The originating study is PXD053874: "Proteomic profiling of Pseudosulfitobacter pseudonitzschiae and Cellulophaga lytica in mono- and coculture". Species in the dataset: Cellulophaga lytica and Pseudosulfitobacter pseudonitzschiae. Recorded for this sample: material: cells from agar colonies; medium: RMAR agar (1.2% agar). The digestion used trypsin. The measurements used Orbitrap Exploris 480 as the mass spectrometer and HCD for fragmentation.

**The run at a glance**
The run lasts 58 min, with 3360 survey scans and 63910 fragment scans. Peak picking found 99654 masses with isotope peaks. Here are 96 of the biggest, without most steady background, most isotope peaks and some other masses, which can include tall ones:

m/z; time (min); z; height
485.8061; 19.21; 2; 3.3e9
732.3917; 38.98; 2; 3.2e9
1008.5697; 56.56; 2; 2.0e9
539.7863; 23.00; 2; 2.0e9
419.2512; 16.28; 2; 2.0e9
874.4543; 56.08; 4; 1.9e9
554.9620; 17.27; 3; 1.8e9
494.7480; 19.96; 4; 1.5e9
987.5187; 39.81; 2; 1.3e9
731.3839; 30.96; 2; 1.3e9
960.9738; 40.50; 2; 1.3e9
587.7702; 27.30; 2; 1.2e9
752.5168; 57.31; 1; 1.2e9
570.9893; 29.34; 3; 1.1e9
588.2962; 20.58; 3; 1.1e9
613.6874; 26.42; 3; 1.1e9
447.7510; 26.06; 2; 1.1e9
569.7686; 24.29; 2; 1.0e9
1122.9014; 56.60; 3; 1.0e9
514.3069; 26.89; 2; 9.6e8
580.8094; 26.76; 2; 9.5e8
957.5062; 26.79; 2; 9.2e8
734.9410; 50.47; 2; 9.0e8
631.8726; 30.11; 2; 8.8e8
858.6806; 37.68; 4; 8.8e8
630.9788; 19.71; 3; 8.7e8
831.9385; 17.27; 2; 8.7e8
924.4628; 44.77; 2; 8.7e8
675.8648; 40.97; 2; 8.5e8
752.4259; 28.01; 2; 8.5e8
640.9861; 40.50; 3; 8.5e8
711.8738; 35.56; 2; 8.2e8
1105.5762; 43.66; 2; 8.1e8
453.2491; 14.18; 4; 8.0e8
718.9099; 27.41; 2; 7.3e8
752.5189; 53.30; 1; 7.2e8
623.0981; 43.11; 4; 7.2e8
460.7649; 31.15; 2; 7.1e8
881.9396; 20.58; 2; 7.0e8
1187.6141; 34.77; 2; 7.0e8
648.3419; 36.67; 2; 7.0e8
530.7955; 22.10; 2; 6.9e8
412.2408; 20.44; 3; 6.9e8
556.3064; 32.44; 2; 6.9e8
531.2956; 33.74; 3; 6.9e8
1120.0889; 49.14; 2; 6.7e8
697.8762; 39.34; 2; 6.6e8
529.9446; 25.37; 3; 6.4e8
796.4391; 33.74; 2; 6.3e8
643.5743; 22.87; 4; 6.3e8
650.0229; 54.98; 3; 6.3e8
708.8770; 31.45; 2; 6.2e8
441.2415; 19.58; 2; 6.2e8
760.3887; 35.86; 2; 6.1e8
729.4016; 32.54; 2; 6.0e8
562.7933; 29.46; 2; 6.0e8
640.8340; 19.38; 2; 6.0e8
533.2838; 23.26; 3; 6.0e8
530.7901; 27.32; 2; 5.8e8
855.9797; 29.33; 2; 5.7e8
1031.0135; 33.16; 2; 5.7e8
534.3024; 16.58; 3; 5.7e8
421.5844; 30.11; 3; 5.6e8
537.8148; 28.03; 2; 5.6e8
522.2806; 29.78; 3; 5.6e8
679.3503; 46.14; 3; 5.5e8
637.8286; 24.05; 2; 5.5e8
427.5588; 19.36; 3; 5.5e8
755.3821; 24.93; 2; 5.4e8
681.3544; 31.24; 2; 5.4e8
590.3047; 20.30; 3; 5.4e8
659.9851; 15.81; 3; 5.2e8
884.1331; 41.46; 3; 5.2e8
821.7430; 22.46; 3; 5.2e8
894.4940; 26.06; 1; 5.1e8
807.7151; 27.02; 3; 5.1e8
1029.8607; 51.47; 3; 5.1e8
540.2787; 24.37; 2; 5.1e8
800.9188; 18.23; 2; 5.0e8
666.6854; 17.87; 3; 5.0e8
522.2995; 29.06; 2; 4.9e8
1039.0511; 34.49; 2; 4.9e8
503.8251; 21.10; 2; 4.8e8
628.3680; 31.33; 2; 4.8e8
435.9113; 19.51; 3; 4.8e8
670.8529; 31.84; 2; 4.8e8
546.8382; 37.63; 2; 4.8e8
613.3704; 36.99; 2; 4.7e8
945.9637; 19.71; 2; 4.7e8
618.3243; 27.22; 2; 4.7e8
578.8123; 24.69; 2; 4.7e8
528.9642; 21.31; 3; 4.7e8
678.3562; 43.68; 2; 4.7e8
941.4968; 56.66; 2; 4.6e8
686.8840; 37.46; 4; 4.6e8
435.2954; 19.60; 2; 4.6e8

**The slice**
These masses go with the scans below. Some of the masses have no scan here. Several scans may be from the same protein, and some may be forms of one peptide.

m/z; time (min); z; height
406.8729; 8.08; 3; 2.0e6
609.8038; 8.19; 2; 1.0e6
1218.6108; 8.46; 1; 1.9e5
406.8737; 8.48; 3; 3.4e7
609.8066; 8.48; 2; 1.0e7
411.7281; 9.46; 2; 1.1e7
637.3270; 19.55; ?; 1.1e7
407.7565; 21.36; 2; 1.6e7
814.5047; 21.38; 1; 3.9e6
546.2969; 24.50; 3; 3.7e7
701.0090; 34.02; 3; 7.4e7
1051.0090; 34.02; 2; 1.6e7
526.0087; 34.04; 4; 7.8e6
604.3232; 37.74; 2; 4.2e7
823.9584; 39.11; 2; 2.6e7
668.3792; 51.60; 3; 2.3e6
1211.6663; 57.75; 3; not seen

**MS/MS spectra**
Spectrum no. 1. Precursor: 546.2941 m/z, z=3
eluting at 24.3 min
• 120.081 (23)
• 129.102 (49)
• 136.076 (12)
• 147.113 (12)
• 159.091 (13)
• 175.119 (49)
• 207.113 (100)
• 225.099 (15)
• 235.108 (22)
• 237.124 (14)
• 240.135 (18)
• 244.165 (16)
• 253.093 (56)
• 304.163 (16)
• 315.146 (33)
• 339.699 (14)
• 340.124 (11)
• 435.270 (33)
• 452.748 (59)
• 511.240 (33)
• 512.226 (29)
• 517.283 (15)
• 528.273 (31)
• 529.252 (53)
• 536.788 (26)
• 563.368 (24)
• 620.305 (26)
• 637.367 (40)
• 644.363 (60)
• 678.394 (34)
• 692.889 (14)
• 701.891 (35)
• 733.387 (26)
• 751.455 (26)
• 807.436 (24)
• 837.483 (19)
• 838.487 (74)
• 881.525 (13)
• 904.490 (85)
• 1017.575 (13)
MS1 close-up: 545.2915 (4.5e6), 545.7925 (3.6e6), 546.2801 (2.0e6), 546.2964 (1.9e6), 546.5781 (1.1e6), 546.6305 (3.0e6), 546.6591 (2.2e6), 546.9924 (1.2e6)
Marked peaks: imm F 120.081; y1 175.119; a2 207.113; b2 235.108; y5^2+ 339.699; y3 435.270; y7^2+ 452.748; y12^3+ 517.283; y4 563.368; b5 620.305; y10^2+ 637.367; y5 678.394; y11-18^2+ 692.889; y11^2+ 701.891; b6 733.387; y6 807.436; y7 904.490; y8 1017.575
Best hit: SFEKQLPEDKFLR, probability 0.99
From: Two component transcriptional regulator, LytTR family (Celly_0312, F0RHN8)

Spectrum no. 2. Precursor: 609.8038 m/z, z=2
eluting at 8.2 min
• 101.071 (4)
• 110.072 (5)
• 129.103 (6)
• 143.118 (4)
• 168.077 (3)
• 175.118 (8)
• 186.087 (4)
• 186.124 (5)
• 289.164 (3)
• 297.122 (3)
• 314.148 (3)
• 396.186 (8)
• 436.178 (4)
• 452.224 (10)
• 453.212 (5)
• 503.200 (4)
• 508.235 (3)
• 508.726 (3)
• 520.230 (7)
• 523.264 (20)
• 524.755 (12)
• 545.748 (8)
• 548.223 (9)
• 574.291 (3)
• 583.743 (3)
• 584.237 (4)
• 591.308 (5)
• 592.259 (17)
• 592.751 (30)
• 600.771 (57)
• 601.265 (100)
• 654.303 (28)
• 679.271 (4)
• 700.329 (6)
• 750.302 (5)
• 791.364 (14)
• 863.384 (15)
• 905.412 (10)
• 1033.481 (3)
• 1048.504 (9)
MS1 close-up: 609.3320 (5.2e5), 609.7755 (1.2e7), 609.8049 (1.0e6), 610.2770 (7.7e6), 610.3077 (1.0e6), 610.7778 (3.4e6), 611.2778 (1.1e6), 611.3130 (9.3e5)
Marked peaks: imm Q 101.071; imm H 110.072; a2 143.118; y1 175.118; y8^2+ 524.755; y9^2+ 574.291; y5 700.329; y6 863.384; y8 1048.504
Best hit: AVGKYEQMHR, probability 0.90
From: Two component transcriptional regulator, LytTR family (Celly_0312, F0RHN8)
Probably co-isolated: QGQNHMAYNR (2+, m/z 609.78): b2 186.087; y2 289.164; b3 314.148; y3 452.224; y4 523.264; y5 654.303; y6 791.364; y7 905.412

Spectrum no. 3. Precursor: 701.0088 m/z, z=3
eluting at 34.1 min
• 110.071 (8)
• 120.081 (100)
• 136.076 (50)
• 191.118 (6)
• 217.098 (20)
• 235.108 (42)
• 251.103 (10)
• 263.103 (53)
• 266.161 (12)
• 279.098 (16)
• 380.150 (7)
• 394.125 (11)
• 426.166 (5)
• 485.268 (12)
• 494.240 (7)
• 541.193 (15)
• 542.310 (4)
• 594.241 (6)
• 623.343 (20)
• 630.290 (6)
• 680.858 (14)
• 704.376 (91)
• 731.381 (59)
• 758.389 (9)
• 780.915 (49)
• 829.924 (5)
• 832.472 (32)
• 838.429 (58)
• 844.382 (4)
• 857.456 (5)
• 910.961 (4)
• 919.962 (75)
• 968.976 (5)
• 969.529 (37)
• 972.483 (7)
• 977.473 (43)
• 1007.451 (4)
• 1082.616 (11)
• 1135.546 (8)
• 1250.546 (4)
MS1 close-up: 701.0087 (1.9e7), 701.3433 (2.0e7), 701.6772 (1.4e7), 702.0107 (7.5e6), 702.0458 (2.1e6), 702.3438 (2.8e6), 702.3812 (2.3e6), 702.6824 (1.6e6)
Marked peaks: imm H 110.071; imm F 120.081; imm Y 136.076; a2 235.108; internal DY-28 251.103; b2 263.103; internal HK 266.161; internal DY 279.098; internal DYD 394.125; b3 426.166; y8^2+ 485.268; y4 494.240; b4 541.193; internal YLHK 542.310; y10^2+ 623.343; y11^2+ 680.858; y6 704.376; y12^2+ 731.381; y13^2+ 780.915; y7 832.472; y14^2+ 838.429; y15-18^2+ 910.961; y15^2+ 919.962; y8 969.529; y16^2+ 977.473; y9 1082.616
Best hit: FDYDVTDYLHKPITMSR, probability 0.99
From: Two component transcriptional regulator, LytTR family (Celly_0312, F0RHN8)

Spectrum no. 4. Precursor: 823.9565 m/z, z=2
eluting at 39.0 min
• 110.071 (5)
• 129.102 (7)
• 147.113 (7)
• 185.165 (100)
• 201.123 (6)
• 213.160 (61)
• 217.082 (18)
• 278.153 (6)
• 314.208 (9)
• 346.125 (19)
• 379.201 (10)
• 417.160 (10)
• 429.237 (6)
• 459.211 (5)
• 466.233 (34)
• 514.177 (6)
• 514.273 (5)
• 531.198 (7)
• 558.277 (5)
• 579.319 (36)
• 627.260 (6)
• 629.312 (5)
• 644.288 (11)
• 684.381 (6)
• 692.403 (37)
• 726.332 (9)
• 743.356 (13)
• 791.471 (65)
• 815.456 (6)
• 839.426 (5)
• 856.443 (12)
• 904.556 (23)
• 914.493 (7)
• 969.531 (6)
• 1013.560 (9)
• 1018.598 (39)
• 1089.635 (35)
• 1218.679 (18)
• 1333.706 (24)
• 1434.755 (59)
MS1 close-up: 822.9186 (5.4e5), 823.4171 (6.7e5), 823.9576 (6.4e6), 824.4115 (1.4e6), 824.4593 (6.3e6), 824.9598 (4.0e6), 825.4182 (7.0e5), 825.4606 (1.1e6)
Marked peaks: y1-18 129.102; y1 147.113; a2 185.165; internal VT 201.123; b2 213.160; internal TD 217.082; y2 278.153; b3 314.208; internal TDE 346.125; y3 379.201; internal TDEA 417.160; b4 429.237; y4 466.233; b5 558.277; y5 579.319; b6 629.312; y6 692.403; b7-17 726.332; b7 743.356; y7 791.471; b8 856.443; y8 904.556; y9 1018.598; y10 1089.635; y11 1218.679; y12 1333.706; y13 1434.755
Best hit: LVTDEANIVILSTMK, probability 0.99
From: Two component transcriptional regulator, LytTR family (Celly_0312, F0RHN8)
Probably co-isolated: DAGDYIVMVVAGPNAR (2+, m/z 824.41): y5 514.273; y7 684.381; y9 914.493; y10 1013.560

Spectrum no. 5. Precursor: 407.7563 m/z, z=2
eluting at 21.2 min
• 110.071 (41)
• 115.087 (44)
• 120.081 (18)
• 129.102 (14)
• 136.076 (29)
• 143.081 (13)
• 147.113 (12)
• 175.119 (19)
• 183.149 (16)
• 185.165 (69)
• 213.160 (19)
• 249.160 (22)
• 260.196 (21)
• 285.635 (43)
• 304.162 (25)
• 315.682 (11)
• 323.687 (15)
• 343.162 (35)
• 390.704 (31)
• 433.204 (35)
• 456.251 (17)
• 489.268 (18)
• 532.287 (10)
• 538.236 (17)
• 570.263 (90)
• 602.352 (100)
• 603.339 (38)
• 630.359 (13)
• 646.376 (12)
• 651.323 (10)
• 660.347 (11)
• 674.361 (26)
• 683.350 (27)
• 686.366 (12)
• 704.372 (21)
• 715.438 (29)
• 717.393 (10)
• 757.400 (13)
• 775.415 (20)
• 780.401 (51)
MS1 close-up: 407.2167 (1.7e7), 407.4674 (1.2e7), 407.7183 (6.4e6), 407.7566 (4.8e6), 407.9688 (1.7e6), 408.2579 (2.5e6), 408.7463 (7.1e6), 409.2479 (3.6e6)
Marked peaks: y1-18 129.102; y1 147.113; a2 185.165; b2 213.160; y2 260.196; internal LND 343.162; y4 489.268; y5 602.352; y6 715.438
Best hit: VILNDIK, probability 0.95
From: Two component transcriptional regulator, LytTR family (Celly_0312, F0RHN8)
Probably co-isolated: AAIRDFATPLHEER (4+, m/z 407.22): b2 143.081; y1 175.119; y2 304.162; y3 433.204; y4 570.263; b6 674.361; y5 683.350; y6 780.401

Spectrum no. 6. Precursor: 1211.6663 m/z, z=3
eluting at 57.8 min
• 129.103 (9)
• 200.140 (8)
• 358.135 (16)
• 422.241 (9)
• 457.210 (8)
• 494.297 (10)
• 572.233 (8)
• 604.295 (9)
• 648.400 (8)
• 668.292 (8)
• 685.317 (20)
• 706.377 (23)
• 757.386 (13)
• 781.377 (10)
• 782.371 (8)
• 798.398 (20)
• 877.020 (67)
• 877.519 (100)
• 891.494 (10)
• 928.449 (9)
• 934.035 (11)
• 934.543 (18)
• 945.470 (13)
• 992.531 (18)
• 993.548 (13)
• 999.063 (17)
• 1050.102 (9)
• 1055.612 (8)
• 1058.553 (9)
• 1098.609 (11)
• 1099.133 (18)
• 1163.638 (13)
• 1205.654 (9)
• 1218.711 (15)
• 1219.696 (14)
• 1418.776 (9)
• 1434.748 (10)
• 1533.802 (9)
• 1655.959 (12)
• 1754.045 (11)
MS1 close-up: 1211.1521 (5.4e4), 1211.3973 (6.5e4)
Marked peaks: y1-18 129.103; b17^2+ 993.548; b18^2+ 1050.102; p-17^3+ 1205.654; y13 1434.748; y14 1533.802
Best hit: VILN(+0.98)DIKWIEALGDYIKLVTDEANIVILSTMK via the M+1 peak, probability 0.50; else VILNDIKWIEALGDYIKLVTDEANIVILSTMK via the M+2 peak, probability 0.05
Either deamidation, or the instrument picked a heavier isotope.
From: Two component transcriptional regulator, LytTR family (Celly_0312, F0RHN8), if the peptide is right

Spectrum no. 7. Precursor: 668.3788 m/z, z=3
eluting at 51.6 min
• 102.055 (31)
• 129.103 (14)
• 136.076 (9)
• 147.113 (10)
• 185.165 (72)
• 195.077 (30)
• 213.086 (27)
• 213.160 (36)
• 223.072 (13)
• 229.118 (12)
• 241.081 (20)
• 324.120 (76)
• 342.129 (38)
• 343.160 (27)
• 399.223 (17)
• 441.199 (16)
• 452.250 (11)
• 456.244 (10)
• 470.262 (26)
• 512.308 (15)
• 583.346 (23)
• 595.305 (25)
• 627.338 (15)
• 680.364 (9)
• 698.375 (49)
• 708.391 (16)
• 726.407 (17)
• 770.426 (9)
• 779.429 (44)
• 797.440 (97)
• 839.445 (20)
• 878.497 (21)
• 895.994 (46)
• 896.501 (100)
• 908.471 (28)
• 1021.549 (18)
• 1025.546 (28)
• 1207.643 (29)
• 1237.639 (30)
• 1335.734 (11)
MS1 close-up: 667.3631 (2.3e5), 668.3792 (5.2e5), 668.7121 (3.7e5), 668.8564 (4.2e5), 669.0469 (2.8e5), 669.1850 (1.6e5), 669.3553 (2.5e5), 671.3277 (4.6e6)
Marked peaks: imm E 102.055; y1-18 129.103; imm Y 136.076; y1 147.113; a2 185.165; b2 213.160; internal LND 343.160; internal ILND 456.244; y5 595.305; y6 708.391; y7 779.429; y14^2+ 839.445; y15^2+ 895.994; y8 908.471; y9 1021.549; y10 1207.643; y11 1335.734
Best hit: VILNDIKWIEALGDYIK, probability 0.99
From: Two component transcriptional regulator, LytTR family (Celly_0312, F0RHN8)

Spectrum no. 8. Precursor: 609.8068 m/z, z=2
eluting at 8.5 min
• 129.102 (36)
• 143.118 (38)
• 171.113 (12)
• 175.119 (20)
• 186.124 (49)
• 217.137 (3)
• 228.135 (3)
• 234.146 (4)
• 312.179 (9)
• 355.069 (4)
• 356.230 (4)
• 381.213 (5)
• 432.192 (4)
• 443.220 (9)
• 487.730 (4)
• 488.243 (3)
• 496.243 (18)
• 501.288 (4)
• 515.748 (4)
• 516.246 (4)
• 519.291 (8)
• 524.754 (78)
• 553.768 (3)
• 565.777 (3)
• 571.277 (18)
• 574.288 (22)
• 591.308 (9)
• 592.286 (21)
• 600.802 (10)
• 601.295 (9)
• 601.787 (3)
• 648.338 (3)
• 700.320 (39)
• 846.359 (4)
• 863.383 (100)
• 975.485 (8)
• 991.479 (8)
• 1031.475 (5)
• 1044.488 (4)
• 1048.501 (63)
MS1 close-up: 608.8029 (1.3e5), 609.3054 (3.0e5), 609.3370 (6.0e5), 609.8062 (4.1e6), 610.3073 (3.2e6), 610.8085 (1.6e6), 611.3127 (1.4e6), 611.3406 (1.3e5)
Same precursor as scan 2 and at about the same time. Recurring here: that scan's y1, y5, y6, y8, y8^2+ and y9^2+.
Marked peaks: a2 143.118; b2 171.113; y1 175.119; internal GK 186.124; b3 228.135; y2 312.179; b4 356.230; y6^2+ 432.192; y3 443.220; y7-17^2+ 487.730; y7^2+ 496.243; y8-18^2+ 515.748; y8-17^2+ 516.246; b5 519.291; y8^2+ 524.754; y9-17^2+ 565.777; y4 571.277; y9^2+ 574.288; p-18^2+ 600.802; p-17^2+ 601.295; b6 648.338; y5 700.320; y6-17 846.359; y6 863.383; y7 991.479; y8-17 1031.475; b9 1044.488; y8 1048.501
Best hit: AVGKYEQMHR, probability 0.99
From: Two component transcriptional regulator, LytTR family (Celly_0312, F0RHN8)

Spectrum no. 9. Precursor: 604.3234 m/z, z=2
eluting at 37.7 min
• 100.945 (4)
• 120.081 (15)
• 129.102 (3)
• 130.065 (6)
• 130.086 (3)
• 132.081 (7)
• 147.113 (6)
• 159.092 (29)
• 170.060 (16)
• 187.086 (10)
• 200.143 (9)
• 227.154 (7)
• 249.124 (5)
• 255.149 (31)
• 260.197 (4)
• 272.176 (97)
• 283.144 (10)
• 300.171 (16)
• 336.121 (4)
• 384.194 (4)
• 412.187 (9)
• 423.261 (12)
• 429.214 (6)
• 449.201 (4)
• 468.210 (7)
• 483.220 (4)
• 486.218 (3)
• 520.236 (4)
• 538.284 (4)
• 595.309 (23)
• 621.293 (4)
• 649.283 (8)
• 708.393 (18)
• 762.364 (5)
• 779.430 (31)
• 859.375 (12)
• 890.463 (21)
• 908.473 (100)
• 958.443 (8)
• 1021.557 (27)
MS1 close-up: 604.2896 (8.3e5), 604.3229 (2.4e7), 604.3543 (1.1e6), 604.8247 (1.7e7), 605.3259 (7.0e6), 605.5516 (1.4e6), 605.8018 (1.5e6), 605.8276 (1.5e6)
Against scan 7, the neutral mass is about 795.48 Da lighter. Recurring here: scan 7's y1, y5, y6, y7, y8 and y9.
Marked peaks: y1-18 129.102; y1-17 130.086; y1 147.113; imm W 159.092; y2 260.197; a2 272.176; b2 300.171; internal GDY 336.121; y3 423.261; b3 429.214; internal LGDY 449.201; y4 538.284; y5 595.309; y6 708.393; y7 779.430; y8-18 890.463; y8 908.473; y9 1021.557
Best hit: WIEALGDYIK, probability 0.99
From: Two component transcriptional regulator, LytTR family (Celly_0312, F0RHN8)

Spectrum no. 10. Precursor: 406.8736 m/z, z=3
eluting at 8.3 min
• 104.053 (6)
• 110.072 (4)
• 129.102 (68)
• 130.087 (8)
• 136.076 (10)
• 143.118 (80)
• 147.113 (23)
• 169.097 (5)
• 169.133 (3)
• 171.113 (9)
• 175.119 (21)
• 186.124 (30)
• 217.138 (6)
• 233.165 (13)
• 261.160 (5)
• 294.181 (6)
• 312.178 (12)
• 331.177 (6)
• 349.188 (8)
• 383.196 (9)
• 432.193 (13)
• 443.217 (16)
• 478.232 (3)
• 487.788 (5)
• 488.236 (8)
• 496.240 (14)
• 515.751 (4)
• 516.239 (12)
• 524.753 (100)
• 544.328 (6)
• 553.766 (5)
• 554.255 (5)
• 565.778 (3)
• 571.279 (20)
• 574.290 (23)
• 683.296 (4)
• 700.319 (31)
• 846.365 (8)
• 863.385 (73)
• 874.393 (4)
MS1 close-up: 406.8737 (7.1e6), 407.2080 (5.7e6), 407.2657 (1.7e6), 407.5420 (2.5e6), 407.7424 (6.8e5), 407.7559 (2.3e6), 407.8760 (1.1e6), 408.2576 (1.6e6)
Same neutral mass as scan 8, in a different charge state and at about the same time. Recurring here: scan 8's y3, y4, y5, y6, y6^2+, y7^2+, y8^2+ and y9^2+.
Marked peaks: imm M 104.053; imm H 110.072; imm Y 136.076; a2 143.118; b2 171.113; y1 175.119; internal GK 186.124; y2 312.178; internal GKY 349.188; y9^3+ 383.196; y6^2+ 432.193; y3 443.217; internal GKYE 478.232; y7^2+ 496.240; y8-18^2+ 515.751; y8-17^2+ 516.239; y8^2+ 524.753; y4-17 554.255; y9-17^2+ 565.778; y4 571.279; y9^2+ 574.290; y5-17 683.296; y5 700.319; y6-17 846.365; y6 863.385
Best hit: AVGKYEQMHR, probability 0.99
From: Two component transcriptional regulator, LytTR family (Celly_0312, F0RHN8)

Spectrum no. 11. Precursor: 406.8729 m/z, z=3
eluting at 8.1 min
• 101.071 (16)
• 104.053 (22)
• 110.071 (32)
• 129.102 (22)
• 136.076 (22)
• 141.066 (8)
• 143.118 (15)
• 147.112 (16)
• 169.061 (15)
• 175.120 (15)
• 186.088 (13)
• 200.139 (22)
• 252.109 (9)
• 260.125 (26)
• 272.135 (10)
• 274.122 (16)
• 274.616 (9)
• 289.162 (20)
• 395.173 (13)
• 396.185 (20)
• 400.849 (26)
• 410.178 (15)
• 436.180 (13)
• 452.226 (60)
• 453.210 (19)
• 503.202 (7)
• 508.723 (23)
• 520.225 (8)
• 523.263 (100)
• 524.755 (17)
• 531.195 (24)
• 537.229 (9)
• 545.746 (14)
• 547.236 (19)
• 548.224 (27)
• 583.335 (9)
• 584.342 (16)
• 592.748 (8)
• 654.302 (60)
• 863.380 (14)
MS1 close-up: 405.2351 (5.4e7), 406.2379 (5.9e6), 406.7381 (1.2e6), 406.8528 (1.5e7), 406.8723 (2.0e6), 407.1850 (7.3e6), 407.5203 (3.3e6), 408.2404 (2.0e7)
The same precursor as scan 10 and at about the same time. The peaks in common include scan 10's y1, y6 and y8^2+.
Marked peaks: imm Q 101.071; imm M 104.053; imm H 110.071; imm Y 136.076; a2 143.118; y1 175.120; a3 200.139; y8^2+ 524.755; y6 863.380
Best hit: AVGKYEQMHR, probability 0.90
From: Two component transcriptional regulator, LytTR family (Celly_0312, F0RHN8)

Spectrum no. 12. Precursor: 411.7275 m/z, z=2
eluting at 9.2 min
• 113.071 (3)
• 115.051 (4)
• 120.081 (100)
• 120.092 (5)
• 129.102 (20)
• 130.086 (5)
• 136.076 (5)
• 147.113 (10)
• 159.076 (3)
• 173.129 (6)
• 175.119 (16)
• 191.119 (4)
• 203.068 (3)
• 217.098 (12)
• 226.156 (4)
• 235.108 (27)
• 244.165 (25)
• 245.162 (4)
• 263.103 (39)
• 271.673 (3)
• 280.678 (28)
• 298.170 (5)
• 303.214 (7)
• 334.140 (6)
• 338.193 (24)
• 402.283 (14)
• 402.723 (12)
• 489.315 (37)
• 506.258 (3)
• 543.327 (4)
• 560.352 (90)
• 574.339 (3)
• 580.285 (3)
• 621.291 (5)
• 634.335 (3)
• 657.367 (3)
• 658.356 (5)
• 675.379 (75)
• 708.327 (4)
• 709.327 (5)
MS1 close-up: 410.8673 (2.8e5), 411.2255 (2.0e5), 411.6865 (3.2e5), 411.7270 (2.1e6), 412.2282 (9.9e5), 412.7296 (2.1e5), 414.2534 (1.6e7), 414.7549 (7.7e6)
Marked peaks: imm F 120.081; internal AS 159.076; y1 175.119; a2 235.108; y4^2+ 245.162; b2 263.103; y5-18^2+ 271.673; y5^2+ 280.678; y2 303.214; b3 334.140; y6^2+ 338.193; y3 402.283; p-18^2+ 402.723; y4 489.315; y5-17 543.327; y5 560.352; y6-18 657.367; y6-17 658.356; y6 675.379
Best hit: FDASVKR, probability 0.99
From: Two component transcriptional regulator, LytTR family (Celly_0312, F0RHN8)

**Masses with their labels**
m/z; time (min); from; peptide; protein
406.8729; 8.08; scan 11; AVGKYEQMHR; Two component transcriptional regulator, LytTR family (F0RHN8)
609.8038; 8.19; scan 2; AVGKYEQMHR; Two component transcriptional regulator, LytTR family (F0RHN8)
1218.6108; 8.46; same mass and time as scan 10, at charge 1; AVGKYEQMHR; Two component transcriptional regulator, LytTR family (F0RHN8)
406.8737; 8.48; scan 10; AVGKYEQMHR; Two component transcriptional regulator, LytTR family (F0RHN8)
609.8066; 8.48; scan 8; AVGKYEQMHR; Two component transcriptional regulator, LytTR family (F0RHN8)
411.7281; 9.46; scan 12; FDASVKR; Two component transcriptional regulator, LytTR family (F0RHN8)
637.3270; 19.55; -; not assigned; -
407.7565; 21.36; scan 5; VILNDIK; Two component transcriptional regulator, LytTR family (F0RHN8)
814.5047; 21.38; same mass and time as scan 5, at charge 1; VILNDIK; Two component transcriptional regulator, LytTR family (F0RHN8)
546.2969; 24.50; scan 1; SFEKQLPEDKFLR; Two component transcriptional regulator, LytTR family (F0RHN8)
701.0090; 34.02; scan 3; FDYDVTDYLHKPITMSR; Two component transcriptional regulator, LytTR family (F0RHN8)
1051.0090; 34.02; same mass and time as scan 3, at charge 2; FDYDVTDYLHKPITMSR; Two component transcriptional regulator, LytTR family (F0RHN8)
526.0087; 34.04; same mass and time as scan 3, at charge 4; FDYDVTDYLHKPITMSR; Two component transcriptional regulator, LytTR family (F0RHN8)
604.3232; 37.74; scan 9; WIEALGDYIK; Two component transcriptional regulator, LytTR family (F0RHN8)
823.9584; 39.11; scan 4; LVTDEANIVILSTMK; Two component transcriptional regulator, LytTR family (F0RHN8)
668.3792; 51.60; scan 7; VILNDIKWIEALGDYIK; Two component transcriptional regulator, LytTR family (F0RHN8)
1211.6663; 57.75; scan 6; VILN(+0.98)DIKWIEALGDYIKLVTDEANIVILSTMK via the M+1 peak (uncertain); Two component transcriptional regulator, LytTR family (F0RHN8), if the peptide is right

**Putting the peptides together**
- Scans 1, 2, 3, 4, 5, 7, 8, 9, 10, 11 and 12: 8 peptides of Two component transcriptional regulator, LytTR family (Celly_0312, F0RHN8). These scans cover residues 90-123 and 142-186 of its 230 residues. Scan 6 may belong here too.